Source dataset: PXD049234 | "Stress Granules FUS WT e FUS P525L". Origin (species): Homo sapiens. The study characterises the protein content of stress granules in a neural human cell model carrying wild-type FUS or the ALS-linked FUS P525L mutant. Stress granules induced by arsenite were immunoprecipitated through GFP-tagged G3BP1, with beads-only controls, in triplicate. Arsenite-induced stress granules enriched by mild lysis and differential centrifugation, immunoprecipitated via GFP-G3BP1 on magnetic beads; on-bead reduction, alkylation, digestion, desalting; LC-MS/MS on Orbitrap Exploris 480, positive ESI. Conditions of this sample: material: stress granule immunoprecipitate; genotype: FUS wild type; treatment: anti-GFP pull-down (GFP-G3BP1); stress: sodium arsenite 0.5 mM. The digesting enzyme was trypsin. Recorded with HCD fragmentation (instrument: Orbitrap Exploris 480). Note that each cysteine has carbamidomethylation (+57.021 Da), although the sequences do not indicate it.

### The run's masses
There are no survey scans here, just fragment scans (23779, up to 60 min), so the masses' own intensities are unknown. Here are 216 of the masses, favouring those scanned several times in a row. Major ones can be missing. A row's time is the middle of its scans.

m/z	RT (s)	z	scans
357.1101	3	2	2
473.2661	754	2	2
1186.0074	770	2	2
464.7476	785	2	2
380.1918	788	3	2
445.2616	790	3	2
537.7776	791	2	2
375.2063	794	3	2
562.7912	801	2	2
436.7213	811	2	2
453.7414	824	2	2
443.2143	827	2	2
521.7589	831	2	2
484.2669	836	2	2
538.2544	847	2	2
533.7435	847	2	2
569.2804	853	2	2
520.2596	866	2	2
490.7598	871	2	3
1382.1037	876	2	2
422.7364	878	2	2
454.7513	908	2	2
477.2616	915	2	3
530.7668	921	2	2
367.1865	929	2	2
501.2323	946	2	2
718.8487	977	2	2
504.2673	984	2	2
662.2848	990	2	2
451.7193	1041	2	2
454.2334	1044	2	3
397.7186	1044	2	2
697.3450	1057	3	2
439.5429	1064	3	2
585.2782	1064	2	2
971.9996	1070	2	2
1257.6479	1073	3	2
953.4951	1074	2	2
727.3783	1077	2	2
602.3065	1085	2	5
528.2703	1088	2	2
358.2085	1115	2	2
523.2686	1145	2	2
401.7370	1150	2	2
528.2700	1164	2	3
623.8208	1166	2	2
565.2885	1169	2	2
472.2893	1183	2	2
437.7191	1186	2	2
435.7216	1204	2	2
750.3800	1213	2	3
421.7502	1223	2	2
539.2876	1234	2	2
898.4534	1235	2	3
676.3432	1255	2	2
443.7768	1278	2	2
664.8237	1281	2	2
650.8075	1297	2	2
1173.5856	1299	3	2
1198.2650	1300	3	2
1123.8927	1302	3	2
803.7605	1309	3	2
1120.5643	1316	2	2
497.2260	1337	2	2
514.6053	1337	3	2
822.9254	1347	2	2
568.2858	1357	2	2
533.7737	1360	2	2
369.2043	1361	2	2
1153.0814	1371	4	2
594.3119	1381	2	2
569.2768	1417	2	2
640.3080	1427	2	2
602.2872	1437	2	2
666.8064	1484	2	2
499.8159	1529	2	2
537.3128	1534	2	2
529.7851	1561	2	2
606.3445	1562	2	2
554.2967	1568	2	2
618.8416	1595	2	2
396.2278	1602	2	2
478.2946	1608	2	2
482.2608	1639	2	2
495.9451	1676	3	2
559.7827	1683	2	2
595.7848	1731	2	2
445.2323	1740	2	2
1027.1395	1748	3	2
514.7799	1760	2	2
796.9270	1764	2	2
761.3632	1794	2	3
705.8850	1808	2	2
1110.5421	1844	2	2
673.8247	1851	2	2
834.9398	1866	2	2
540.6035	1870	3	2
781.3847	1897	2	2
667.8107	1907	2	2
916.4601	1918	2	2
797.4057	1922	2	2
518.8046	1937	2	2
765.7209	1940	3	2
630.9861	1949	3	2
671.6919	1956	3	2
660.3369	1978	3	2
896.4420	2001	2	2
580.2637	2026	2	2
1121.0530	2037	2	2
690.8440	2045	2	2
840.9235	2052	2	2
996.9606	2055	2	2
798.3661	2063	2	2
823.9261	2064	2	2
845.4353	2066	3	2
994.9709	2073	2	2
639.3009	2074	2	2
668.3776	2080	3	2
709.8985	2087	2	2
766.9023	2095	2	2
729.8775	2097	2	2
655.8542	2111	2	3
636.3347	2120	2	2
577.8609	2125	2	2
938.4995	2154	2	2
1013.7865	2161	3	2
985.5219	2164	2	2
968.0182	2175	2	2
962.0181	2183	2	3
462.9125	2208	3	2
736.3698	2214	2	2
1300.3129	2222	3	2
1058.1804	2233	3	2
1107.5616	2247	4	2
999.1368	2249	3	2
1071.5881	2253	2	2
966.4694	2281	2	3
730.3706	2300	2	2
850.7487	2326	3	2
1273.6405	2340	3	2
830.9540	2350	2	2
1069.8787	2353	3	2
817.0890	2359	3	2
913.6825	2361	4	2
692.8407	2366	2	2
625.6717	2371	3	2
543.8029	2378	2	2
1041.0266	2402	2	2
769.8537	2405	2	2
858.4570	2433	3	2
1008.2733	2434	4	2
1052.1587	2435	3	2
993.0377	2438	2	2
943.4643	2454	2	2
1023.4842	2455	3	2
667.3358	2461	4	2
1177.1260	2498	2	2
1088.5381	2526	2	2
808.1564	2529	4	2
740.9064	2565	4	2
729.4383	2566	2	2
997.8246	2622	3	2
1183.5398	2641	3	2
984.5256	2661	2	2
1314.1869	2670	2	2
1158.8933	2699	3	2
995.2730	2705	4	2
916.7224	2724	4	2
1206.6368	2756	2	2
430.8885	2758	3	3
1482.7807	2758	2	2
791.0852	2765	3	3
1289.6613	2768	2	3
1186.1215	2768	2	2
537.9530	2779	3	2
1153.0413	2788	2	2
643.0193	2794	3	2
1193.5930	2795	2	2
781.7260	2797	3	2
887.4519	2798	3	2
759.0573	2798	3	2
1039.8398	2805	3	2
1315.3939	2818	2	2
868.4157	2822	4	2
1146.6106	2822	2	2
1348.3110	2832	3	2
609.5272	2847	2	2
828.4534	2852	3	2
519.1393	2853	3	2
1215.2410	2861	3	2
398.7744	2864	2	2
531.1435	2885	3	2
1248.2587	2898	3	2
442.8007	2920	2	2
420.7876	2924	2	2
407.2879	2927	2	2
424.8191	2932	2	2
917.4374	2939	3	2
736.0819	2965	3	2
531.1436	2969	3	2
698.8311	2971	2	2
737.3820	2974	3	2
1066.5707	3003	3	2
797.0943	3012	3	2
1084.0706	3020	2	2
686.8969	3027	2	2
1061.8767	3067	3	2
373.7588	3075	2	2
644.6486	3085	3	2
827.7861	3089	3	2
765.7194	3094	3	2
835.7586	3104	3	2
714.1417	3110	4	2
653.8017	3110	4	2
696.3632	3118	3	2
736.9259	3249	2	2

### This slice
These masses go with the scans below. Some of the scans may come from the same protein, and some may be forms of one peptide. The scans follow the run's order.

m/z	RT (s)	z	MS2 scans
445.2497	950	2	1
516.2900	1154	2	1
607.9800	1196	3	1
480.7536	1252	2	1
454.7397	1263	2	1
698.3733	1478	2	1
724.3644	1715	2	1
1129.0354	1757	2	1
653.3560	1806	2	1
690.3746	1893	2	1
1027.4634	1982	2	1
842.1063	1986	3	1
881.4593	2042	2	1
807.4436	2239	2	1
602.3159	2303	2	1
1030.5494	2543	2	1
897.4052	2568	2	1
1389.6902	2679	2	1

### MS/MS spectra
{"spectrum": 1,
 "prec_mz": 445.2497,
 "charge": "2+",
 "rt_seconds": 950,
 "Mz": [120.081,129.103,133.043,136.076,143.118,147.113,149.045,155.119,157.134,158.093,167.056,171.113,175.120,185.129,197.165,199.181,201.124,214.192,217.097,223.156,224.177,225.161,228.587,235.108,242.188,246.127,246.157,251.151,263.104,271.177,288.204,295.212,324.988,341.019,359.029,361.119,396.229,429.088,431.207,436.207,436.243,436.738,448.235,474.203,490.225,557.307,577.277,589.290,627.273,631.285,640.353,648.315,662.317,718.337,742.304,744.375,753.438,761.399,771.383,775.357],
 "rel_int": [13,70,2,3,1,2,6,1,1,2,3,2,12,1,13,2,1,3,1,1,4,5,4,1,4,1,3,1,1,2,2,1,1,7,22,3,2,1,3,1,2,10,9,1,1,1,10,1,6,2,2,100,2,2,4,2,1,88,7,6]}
Marked peaks:
Imm-C(cam)	133.043
int. LA-CO	157.134
y1-NH3	158.093
y1	175.120
int. LA	185.129
a2	214.192
b2-H2O	224.177
b2-NH3	225.161
b2	242.188
y2-NH3	271.177
y2	288.204
b3-H2O	295.212
int. AEC	361.119
y3-NH3	431.207
precursor-H2O++	436.243
precursor-NH3++	436.738
y3	448.235
int. LAEC	474.203
y4	577.277
y5-NH3	631.285
y5	648.315
y6-NH3	744.375
y6	761.399
Rank 1: KLAECIR
Conf.: almost certain, 99%
From: Sorting and assembly machinery component 50 homolog (SAMM50, Q9Y512)

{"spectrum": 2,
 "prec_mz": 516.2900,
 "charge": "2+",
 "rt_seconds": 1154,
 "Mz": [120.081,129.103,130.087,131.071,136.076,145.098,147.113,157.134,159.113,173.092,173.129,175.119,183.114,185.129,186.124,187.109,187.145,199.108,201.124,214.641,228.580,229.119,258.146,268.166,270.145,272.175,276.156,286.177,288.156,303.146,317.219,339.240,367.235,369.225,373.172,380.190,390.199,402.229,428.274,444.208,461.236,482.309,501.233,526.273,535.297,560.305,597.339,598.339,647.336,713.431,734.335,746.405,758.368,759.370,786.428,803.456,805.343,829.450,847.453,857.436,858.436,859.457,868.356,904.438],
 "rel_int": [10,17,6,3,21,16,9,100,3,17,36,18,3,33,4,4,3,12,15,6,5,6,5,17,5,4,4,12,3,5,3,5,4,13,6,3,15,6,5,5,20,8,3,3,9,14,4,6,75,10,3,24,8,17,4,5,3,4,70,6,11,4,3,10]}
Marked peaks:
y1-H2O	129.103
y1-NH3	130.087
y1	147.113
a2	157.134
int. VS-CO	159.113
int. TV-CO	173.129
int. TV-H2O	183.114
b2	185.129
int. VS	187.109
int. TV	201.124
y2-H2O	258.146
b3-H2O	268.166
int. TVS-H2O	270.145
y2	276.156
b3	286.177
int. TVS	288.156
b4-H2O	367.235
y3-NH3	373.172
y3	390.199
y4-NH3	444.208
y4	461.236
y5	560.305
y6	647.336
y7	746.405
y8-H2O	829.450
y8	847.453
Rank 1: AITVSVANEK
Conf.: almost certain, 99%
From: Kinesin-like protein KIF23 (KIF23, Q02241)

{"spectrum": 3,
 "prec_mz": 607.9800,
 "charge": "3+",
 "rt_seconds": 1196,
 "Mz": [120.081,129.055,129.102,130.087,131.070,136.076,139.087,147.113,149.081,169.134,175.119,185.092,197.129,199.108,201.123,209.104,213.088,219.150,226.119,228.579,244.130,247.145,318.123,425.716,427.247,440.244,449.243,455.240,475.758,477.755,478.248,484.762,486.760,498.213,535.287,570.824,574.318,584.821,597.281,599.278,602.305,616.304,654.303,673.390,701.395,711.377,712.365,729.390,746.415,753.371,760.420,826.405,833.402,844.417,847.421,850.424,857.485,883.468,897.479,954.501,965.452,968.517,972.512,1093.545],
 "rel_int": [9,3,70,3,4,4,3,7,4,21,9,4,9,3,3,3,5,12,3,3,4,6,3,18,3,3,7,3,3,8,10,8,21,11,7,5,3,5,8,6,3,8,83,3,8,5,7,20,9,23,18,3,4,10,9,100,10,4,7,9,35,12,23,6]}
Marked peaks:
Imm-Y	136.076
int. PV-CO	169.134
y1	175.119
int. DP-CO	185.092
int. PV	197.129
int. DP	213.088
int. KD	244.130
y2-NH3	318.123
y7++	425.716
b9-H2O++	477.755
b9-NH3++	478.248
b9++	486.760
y3	498.213
b10++	535.287
b11++	584.821
y4	597.281
b6-NH3	599.278
precursor-NH3+++	602.305
b6	616.304
y5	654.303
a7	701.395
b7-NH3	712.365
b7	729.390
y6	753.371
y7-NH3	833.402
y15++	847.421
y7	850.424
b8	857.485
b9-H2O	954.501
y8	965.452
b9	972.512
y9	1093.545
Rank 1: KGSQTNLKDPVGVYCR
Conf.: almost certain, 99%
From: Kinesin-like protein KIF23 (KIF23, Q02241)

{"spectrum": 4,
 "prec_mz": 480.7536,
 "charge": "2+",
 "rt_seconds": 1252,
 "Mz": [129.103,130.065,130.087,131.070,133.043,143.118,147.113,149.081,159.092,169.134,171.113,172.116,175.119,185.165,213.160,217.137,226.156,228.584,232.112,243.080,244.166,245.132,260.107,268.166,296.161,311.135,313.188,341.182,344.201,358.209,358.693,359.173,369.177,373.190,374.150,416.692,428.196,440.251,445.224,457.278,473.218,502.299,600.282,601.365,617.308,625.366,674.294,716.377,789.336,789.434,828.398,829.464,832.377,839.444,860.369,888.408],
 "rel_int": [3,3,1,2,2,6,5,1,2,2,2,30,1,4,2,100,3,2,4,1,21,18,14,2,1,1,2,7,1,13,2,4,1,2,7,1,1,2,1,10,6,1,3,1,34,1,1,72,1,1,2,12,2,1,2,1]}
Marked peaks:
y1-H2O	129.103
y1-NH3	130.087
Imm-C(cam)	133.043
y1	147.113
int. IV-CO	185.165
int. IV	213.160
a2	217.137
y2-H2O	226.156
int. VC-CO	232.112
y2	244.166
b2	245.132
int. VC	260.107
y3-NH3	341.182
b3	344.201
y3	358.209
y6++	358.693
int. VCV	359.173
int. IVC	373.190
int. CVN	374.150
y4-NH3	440.251
y4	457.278
int. VCVN	473.218
y5-NH3	600.282
y5	617.308
y6	716.377
y7	829.464
Rank 1: MIVCVNPK
Conf.: almost certain, 99%
From: Kinesin-like protein KIF23 (KIF23, Q02241)

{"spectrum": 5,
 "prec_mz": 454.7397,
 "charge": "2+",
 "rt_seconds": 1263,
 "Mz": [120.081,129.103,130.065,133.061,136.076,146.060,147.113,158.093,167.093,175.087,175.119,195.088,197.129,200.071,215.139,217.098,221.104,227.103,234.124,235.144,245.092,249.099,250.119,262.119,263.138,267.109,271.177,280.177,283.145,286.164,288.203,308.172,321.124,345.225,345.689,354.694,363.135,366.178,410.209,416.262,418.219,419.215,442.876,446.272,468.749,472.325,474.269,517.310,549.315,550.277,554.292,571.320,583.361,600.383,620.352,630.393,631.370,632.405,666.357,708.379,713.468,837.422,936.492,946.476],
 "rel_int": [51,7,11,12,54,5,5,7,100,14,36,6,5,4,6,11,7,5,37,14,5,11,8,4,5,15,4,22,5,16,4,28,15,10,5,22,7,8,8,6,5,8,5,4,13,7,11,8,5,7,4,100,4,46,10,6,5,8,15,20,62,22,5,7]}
Marked peaks:
y1-H2O	129.103
Imm-Y	136.076
y1	147.113
a2	250.119
y5	631.370
Rank 1: NYLLEEK
Conf.: about even, 45%
Other possibilities: M[Oxidation]KGTEGLR via the M+1 peak (less likely, 10%)
The fragments do not clearly separate these candidates.
From: Isoform 3 of Ninein (NIN, Q8N4C6-10), if the peptide is right

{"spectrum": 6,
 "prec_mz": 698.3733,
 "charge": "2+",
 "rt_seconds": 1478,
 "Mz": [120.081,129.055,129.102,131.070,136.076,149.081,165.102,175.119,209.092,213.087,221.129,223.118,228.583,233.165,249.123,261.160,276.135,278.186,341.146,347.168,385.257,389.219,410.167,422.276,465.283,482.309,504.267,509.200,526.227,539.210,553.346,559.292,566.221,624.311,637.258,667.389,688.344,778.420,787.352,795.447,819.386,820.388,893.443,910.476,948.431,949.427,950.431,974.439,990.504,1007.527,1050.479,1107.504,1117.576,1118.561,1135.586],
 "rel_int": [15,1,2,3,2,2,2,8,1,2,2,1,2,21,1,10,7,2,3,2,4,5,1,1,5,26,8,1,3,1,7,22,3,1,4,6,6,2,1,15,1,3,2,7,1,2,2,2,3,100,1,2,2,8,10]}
Marked peaks:
Imm-F	120.081
y1	175.119
int. PD	213.087
a2	233.165
b2	261.160
int. FQ	276.135
int. QPD	341.146
y3	385.257
b3	389.219
y4-NH3	465.283
y4	482.309
y9++	504.267
int. PDQNA	526.227
y5	553.346
y10-H2O++	559.292
y6	667.389
y7-NH3	778.420
y7	795.447
y8-NH3	893.443
y8	910.476
y9-NH3	990.504
y9	1007.527
y10-H2O	1117.576
y10-NH3	1118.561
y10	1135.586
Rank 1: LFQPDQNAPPIR
Conf.: almost certain, 99%
From: Kinesin-like protein KIF23 (KIF23, Q02241)

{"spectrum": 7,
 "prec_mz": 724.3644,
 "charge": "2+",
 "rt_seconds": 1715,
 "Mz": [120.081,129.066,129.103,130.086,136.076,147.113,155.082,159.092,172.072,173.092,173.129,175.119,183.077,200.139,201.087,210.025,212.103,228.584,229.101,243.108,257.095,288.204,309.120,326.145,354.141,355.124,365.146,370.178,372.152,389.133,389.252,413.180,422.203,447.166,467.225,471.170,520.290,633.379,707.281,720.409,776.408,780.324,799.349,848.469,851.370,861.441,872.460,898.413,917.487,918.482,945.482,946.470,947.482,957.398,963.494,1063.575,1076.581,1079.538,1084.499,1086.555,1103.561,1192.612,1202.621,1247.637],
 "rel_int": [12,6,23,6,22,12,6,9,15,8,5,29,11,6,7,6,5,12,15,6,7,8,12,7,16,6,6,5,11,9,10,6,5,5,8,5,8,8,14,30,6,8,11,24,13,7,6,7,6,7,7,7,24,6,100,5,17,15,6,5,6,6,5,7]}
Marked peaks:
int. AG	129.066
int. GN	172.072
a2	173.092
y1	175.119
b2-H2O	183.077
b2	201.087
int. AGN	243.108
y2	288.204
b4-H2O	354.141
b4-NH3	355.124
b4	372.152
y3	389.252
b5-H2O	467.225
y4	520.290
y5	633.379
y6	720.409
y7	848.469
y8-H2O	945.482
y8-NH3	946.470
y8	963.494
y9	1076.581
y11	1247.637
Rank 1: EAGNIN[Deamidated]QSLMTLR
Conf.: almost certain, 99%
From: Kinesin-like protein KIF23 (KIF23, Q02241)

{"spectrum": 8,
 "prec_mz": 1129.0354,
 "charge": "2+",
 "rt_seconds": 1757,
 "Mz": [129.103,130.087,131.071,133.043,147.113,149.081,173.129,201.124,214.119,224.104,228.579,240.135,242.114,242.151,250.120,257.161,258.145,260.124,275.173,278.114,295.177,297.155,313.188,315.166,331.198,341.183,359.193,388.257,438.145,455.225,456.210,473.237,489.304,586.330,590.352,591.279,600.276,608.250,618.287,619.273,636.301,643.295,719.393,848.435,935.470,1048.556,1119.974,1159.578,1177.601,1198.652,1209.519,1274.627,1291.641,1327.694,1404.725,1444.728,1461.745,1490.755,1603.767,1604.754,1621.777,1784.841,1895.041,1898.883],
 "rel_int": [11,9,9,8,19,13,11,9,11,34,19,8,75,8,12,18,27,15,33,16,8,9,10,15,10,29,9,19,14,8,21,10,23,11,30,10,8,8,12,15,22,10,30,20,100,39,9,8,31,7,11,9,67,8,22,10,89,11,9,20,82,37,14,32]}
Marked peaks:
y1-H2O	129.103
y1-NH3	130.087
Imm-C(cam)	133.043
y1	147.113
int. TV-CO	173.129
int. TV	201.124
int. VN	214.119
b3-H2O	242.114
int. IQ	242.151
int. NY-CO	250.120
y2-H2O	257.161
y2-NH3	258.145
b3	260.124
y2	275.173
int. NY	278.114
int. TVN-H2O	297.155
int. TVN	315.166
a4	331.198
b4-H2O	341.183
b4	359.193
y3	388.257
int. NYC	438.145
b5-H2O	455.225
b5-NH3	456.210
b5	473.237
y4	489.304
y5	590.352
b6-H2O	618.287
b6-NH3	619.273
b6	636.301
y6	719.393
y7	848.435
y8	935.470
y9	1048.556
y10-H2O	1159.578
y10	1177.601
b11	1209.519
y11	1291.641
y12	1404.725
y13-NH3	1444.728
y13	1461.745
y14-H2O	1603.767
y14-NH3	1604.754
y14	1621.777
y15	1784.841
y16	1898.883
Rank 1: ASTVNYCGLNEISEETTIQK
Conf.: almost certain, 99%
From: Centrosomal protein of 44 kDa (CEP44, Q9C0F1)

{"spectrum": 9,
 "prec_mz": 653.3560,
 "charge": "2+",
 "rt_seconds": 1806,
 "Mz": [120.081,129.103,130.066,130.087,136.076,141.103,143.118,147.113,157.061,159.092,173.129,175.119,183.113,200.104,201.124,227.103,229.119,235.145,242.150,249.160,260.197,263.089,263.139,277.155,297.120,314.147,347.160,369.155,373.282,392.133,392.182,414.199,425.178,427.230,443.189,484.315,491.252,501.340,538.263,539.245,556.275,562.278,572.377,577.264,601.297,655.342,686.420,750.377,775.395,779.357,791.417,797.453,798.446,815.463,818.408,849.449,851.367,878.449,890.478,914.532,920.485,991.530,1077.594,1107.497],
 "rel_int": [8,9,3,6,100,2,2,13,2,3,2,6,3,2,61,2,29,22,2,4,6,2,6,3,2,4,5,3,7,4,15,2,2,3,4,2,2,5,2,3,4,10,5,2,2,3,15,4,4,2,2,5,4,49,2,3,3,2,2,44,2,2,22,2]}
Marked peaks:
y1-H2O	129.103
y1-NH3	130.087
Imm-Y	136.076
y1	147.113
int. AQ	200.104
a2	201.124
b2	229.119
int. YV-CO	235.145
int. QL	242.150
int. LY-CO	249.160
y2	260.197
int. YV	263.139
int. LY	277.155
int. NAQ	314.147
y3	373.282
b3	392.182
int. VENA	414.199
int. NAQL	427.230
int. ENAQ	443.189
y4-NH3	484.315
b4	491.252
y4	501.340
y5	572.377
y6	686.420
y7-H2O	797.453
y7	815.463
y8	914.532
y9	1077.594
Rank 1: DLYVENAQLLK
Conf.: almost certain, 99%
From: Isoform 3 of Ninein (NIN, Q8N4C6-10)

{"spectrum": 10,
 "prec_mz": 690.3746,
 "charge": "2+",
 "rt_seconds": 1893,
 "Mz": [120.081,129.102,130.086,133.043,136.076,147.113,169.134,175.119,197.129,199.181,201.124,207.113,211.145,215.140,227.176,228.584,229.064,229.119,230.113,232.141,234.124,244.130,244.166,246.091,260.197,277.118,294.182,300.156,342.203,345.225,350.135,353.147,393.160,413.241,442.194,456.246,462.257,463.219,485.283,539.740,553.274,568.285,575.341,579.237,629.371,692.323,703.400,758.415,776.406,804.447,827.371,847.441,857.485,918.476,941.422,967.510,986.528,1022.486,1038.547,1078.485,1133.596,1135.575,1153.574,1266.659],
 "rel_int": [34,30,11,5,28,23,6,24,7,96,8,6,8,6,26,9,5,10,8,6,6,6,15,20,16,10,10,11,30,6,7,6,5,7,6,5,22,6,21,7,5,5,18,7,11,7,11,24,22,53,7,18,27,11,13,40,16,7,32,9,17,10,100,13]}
Marked peaks:
y1-H2O	129.102
y1-NH3	130.086
Imm-Y	136.076
y1	147.113
a2	199.181
int. IS	201.124
b2	227.176
int. LD	229.119
int. TQ	230.113
y2	260.197
int. LDA	300.156
b3	342.203
int. DAY	350.135
b4	413.241
y4	462.257
int. LDAY	463.219
y10-H2O++	568.285
y5	575.341
y6	703.400
y7	804.447
y8	967.510
y9	1038.547
y10	1153.574
y11	1266.659
Rank 1: LLDAYTQISDLK
Conf.: almost certain, 99%
From: M-phase phosphoprotein 9 (MPHOSPH9, Q99550)

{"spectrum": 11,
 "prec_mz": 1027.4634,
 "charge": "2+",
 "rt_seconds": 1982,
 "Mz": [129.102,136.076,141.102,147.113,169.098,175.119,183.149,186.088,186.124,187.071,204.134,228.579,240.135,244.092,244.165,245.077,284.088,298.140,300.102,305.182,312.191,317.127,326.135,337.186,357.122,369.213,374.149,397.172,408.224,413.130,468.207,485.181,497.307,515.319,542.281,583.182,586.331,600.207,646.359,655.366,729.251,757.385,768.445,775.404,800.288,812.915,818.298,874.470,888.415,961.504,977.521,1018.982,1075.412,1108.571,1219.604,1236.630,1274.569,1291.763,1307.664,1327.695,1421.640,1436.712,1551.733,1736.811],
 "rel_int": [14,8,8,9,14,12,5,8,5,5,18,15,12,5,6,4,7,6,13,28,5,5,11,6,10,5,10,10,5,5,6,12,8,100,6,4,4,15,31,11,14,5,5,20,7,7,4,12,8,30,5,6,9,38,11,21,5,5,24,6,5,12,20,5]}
Marked peaks:
y1-H2O	129.102
y1	147.113
int. GQ	186.088
y2-H2O	186.124
b2	187.071
y2	204.134
int. QD	244.092
int. DE	245.077
b3-H2O	300.102
y3	305.182
int. PLT	312.191
int. MGQ	317.127
b4-H2O	357.122
int. PLTG	369.213
int. GMGQ	374.149
b5-H2O	485.181
y5-H2O	497.307
y5	515.319
b6-H2O	600.207
y6	646.359
b7-H2O	729.251
y7-H2O	757.385
y7	775.404
b8-H2O	800.288
b8	818.298
y8	874.470
y9	961.504
b10-H2O	1075.412
y10	1108.571
y11-NH3	1219.604
y11	1236.630
y12	1307.664
y13	1436.712
y14	1551.733
y16	1736.811
Rank 1: EGMGQDEAQFSVEMPLTGK
Conf.: almost certain, 99%
From: Splicing factor Cactin (CACTIN, Q8WUQ7)

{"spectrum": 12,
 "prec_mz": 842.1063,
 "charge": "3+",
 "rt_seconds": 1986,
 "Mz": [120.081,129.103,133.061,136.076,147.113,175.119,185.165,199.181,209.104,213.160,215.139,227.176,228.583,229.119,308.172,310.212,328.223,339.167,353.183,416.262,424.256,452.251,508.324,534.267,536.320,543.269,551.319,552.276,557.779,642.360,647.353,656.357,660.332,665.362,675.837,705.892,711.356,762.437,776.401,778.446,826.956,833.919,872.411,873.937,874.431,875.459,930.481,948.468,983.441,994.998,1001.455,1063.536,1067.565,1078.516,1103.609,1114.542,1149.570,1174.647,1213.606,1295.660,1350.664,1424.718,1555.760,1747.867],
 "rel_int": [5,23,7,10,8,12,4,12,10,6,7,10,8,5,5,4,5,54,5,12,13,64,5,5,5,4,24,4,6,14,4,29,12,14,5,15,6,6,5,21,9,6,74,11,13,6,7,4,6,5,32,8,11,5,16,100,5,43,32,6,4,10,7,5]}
Marked peaks:
y1	175.119
int. VL-CO	185.165
a2	199.181
int. AH	209.104
int. VL	213.160
int. LT	215.139
b2	227.176
int. LD	229.119
int. AHV	308.172
b3-H2O	310.212
b3	328.223
y3	416.262
a5	508.324
int. PLDAH	534.267
b5	536.320
y9++	557.779
b6-H2O	647.353
b12++	656.357
y5	660.332
b6	665.362
y11++	675.837
b13++	705.892
y12++	711.356
b14++	762.437
b7	778.446
b15++	826.956
y7	872.411
y15++	873.937
y15++ isotope	874.431
y16++	930.481
y8-H2O	983.441
y17++	994.998
y8	1001.455
y18++	1063.536
b10	1103.609
y9	1114.542
y20++	1149.570
b11	1174.647
y10	1213.606
y11	1350.664
Rank 1: LLTAHELPLDAHVLEPDEDLQR
Conf.: almost certain, 99%
From: Splicing factor Cactin (CACTIN, Q8WUQ7)

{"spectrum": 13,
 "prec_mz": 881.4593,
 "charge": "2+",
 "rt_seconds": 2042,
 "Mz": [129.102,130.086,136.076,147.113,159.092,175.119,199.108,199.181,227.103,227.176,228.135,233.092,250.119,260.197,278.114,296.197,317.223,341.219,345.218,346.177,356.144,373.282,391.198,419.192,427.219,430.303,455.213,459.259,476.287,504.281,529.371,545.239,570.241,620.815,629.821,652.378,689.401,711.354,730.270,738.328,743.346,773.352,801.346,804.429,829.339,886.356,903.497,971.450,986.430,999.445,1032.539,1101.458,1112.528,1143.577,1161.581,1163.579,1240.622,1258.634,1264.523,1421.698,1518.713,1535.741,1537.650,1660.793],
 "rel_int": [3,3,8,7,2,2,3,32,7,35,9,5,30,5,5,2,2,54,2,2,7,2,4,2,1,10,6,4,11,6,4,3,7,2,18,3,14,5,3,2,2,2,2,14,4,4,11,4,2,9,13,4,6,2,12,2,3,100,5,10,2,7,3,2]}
Marked peaks:
y1-H2O	129.102
y1-NH3	130.086
Imm-Y	136.076
y1	147.113
int. PE-CO	199.108
a2	199.181
int. PE	227.103
b2	227.176
int. LN	228.135
int. NY-CO	250.119
y2	260.197
int. NY	278.114
b3	341.219
int. PEE	356.144
y3	373.282
int. LNY	391.198
y4	430.303
int. PEEV	455.213
a4	476.287
b4	504.281
y5	529.371
int. PEEVD	570.241
y11-H2O++	620.815
y11++	629.821
y6	689.401
y12++	711.354
int. PEEVDC	730.270
y7	804.429
y8	903.497
y9	1032.539
y10-H2O	1143.577
y10	1161.581
y11-H2O	1240.622
y11	1258.634
y12	1421.698
y13-NH3	1518.713
y13	1535.741
Rank 1: LLNYPEEVDCVGLIK
Conf.: almost certain, 99%
From: Centrosomal protein of 44 kDa (CEP44, Q9C0F1)
Likely interfering peptide: LISWYDNEFGYSNR (2+), giving y1 175.119, y6 743.346, y8 986.430, y9 1101.458, y10 1264.523

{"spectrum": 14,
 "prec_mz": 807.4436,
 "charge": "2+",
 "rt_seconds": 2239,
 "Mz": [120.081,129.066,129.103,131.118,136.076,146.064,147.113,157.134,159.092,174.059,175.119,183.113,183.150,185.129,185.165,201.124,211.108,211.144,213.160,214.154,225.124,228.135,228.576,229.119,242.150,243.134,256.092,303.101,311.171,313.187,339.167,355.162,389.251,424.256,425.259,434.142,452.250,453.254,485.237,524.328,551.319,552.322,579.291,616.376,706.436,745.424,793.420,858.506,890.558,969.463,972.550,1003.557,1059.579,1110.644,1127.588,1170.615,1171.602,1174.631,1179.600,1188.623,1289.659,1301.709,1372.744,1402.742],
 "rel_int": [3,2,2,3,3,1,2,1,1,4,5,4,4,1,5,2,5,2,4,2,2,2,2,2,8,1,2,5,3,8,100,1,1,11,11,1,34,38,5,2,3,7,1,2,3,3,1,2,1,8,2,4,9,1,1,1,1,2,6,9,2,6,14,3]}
Marked peaks:
y1	175.119
a2	214.154
b2-NH3	225.124
b2	242.150
b3	313.187
y3	389.251
y5	616.376
y6	745.424
y7	858.506
y8	972.550
y9	1059.579
y10-H2O	1170.615
y10-NH3	1171.602
y10	1188.623
y11	1301.709
y12	1372.744
Rank 1: IQALESNLENLLTR
Conf.: almost certain, 99%
From: TBC1 domain family member 4 (TBC1D4, O60343)
Likely interfering peptide: LVINGNPITIFQER (2+), giving b2 213.160, y4 579.291, y6 793.420, y8 1003.557, y10 1174.631

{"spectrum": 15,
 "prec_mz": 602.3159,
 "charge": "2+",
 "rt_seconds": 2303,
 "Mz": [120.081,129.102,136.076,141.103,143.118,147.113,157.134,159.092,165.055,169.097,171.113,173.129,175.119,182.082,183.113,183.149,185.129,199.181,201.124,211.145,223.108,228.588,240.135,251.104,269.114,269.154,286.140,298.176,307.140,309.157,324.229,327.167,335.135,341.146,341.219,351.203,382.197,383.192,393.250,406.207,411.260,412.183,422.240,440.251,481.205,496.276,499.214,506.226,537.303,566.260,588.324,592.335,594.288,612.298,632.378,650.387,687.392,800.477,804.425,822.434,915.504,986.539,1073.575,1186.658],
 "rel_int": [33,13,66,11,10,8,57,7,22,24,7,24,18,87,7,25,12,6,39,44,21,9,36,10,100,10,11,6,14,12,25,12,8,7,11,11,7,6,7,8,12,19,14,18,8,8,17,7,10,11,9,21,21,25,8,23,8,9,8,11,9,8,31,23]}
Marked peaks:
Imm-Y	136.076
y1	182.082
int. PAA	240.135
y2-H2O	251.104
y2	269.114
int. SLP	298.176
int. LPI	324.229
int. PAAS	327.167
b4	341.146
y3	382.197
int. SLPI	411.260
b5	412.183
int. PAASL	440.251
b6-H2O	481.205
b6	499.214
int. PAASLP	537.303
y5	592.335
b7-H2O	594.288
b7	612.298
b9-H2O	804.425
b9	822.434
Rank 1: GDPAASLPIISY
Conf.: almost certain, 99%
From: Centrosomal protein of 44 kDa (CEP44, Q9C0F1)

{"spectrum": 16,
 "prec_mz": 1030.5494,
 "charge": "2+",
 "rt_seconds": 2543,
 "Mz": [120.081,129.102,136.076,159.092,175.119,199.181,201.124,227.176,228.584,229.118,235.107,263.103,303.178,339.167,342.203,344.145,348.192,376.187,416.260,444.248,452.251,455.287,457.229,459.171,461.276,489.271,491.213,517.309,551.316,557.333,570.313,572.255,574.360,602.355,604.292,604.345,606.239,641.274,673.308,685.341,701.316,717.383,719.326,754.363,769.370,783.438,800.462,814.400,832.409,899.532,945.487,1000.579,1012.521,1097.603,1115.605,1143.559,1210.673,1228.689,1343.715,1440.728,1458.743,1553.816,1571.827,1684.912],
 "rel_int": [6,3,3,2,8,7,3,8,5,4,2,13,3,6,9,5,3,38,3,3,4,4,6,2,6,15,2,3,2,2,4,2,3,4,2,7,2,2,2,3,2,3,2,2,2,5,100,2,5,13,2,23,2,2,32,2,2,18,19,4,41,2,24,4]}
Marked peaks:
Imm-F	120.081
y1	175.119
int. IL-CO	199.181
int. TV	201.124
int. IL	227.176
int. DI	229.118
a2	235.107
b2	263.103
y2	303.178
int. DIL	342.203
int. LDD	344.145
a3	348.192
b3	376.187
y3	416.260
int. DILL	455.287
int. LLDD	457.229
int. DDLD	459.171
a4	461.276
b4	489.271
y4	517.309
a5	574.360
b5	602.355
y5	604.345
b6	717.383
y7-NH3	783.438
y7	800.462
b7-H2O	814.400
b7	832.409
y8	899.532
b8	945.487
y9	1000.579
y10-H2O	1097.603
y10	1115.605
b10-H2O	1143.559
y11-H2O	1210.673
y11	1228.689
y12	1343.715
y13-H2O	1440.728
y13	1458.743
y14-H2O	1553.816
y14	1571.827
y15	1684.912
Rank 1: FDILLDDLDTVPVSTLQR
Conf.: almost certain, 99%
From: M-phase phosphoprotein 9 (MPHOSPH9, Q99550)

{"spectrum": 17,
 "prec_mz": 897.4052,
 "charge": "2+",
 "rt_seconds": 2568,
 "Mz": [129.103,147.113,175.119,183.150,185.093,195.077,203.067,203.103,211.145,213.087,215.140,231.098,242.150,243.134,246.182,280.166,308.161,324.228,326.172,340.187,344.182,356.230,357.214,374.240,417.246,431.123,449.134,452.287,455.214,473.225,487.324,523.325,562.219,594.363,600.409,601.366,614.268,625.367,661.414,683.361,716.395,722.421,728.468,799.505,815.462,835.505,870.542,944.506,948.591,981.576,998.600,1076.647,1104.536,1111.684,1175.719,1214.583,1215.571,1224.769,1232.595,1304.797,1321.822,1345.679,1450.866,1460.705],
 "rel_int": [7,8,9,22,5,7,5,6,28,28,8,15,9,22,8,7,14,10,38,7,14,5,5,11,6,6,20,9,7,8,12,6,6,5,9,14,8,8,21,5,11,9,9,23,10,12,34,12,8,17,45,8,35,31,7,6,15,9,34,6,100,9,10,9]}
Marked peaks:
y1	175.119
b2	203.067
y3	417.246
b4-H2O	431.123
b4	449.134
b5	562.219
y5	601.366
y6	716.395
y7	815.462
y8	944.506
y9	1104.536
y10-H2O	1214.583
y10-NH3	1215.571
y10	1232.595
y11	1345.679
y12	1460.705
Rank 1: N[Deamidated]SMDIQCEVDALLER
Conf.: almost certain, 98%
From: Kinesin-like protein KIF23 (KIF23, Q02241)

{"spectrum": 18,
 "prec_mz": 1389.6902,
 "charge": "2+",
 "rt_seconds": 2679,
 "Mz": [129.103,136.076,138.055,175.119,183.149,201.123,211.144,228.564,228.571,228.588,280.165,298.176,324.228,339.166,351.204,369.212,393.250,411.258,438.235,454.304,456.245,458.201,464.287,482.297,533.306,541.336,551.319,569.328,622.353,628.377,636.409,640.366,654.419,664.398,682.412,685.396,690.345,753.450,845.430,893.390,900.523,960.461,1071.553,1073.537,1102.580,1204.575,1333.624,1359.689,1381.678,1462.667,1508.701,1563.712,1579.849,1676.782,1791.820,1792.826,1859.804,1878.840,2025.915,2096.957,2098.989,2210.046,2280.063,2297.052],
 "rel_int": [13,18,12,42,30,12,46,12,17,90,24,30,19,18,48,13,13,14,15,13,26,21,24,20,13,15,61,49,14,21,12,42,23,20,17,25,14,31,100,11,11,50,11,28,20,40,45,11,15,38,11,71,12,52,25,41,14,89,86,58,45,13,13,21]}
Marked peaks:
y1	175.119
a2	183.149
int. LS	201.123
b2	211.144
int. PLS-H2O	280.165
int. PLS	298.176
b3	324.228
int. PLSA	369.212
b4-H2O	393.250
b4	411.258
a5	454.304
int. PLSAS	456.245
b5-H2O	464.287
b5	482.297
a6	541.336
b6-H2O	551.319
b6	569.328
y6	628.377
a7	654.419
b7-H2O	664.398
b7	682.412
y7	685.396
b8	753.450
y8	845.430
b9	900.523
y9	960.461
y10	1073.537
b11	1102.580
y11	1204.575
y12	1333.624
y13	1462.667
y14	1563.712
y15	1676.782
y16	1791.820
y16 isotope	1792.826
y17	1878.840
y18	2025.915
y19	2096.957
y20	2210.046
y21-NH3	2280.063
y21	2297.052
Rank 1: LPLSASLAFSDLTEEMLDCGPSGLVR
Conf.: almost certain, 99%
From: Microtubule cross-linking factor 2 (MTCL2, O94964)

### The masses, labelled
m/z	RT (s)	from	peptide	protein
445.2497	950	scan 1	KLAECIR	SAMM50
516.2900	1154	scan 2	AITVSVANEK	KIF23
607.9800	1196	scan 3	KGSQTNLKDPVGVYCR	KIF23
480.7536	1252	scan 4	MIVCVNPK	KIF23
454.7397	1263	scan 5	NYLLEEK (only a guess)	NIN, if the peptide is right
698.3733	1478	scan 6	LFQPDQNAPPIR	KIF23
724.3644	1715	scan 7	EAGNIN[Deamidated]QSLMTLR	KIF23
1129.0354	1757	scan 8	ASTVNYCGLNEISEETTIQK	CEP44
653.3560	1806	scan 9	DLYVENAQLLK	NIN
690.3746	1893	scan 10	LLDAYTQISDLK	MPHOSPH9
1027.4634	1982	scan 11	EGMGQDEAQFSVEMPLTGK	CACTIN
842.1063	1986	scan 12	LLTAHELPLDAHVLEPDEDLQR	CACTIN
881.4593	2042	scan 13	LLNYPEEVDCVGLIK	CEP44
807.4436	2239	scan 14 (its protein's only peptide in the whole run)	IQALESNLENLLTR	TBC1D4 (rests on one peptide)
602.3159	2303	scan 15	GDPAASLPIISY	CEP44
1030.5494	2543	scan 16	FDILLDDLDTVPVSTLQR	MPHOSPH9
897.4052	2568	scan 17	N[Deamidated]SMDIQCEVDALLER	KIF23
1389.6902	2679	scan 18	LPLSASLAFSDLTEEMLDCGPSGLVR	MTCL2

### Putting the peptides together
- Scans 2, 3, 4, 6, 7 and 17: 6 peptides of Kinesin-like protein KIF23 (KIF23, Q02241). These scans cover residues 16-31, 159-173, 356-368, 409-416, 795-806 and 841-850 of its 960 residues.
- Scans 8, 13 and 15: 3 peptides of Centrosomal protein of 44 kDa (CEP44, Q9C0F1). These scans cover residues 19-45 and 349-368 of its 390 residues.
- Scans 10 and 16: 2 peptides of M-phase phosphoprotein 9 (MPHOSPH9, Q99550). These scans cover residues 773-784 and 1011-1028 of its 1183 residues.
- Scans 11 and 12: 2 peptides of Splicing factor Cactin (CACTIN, Q8WUQ7). These scans cover residues 563-584 and 612-630 of its 758 residues.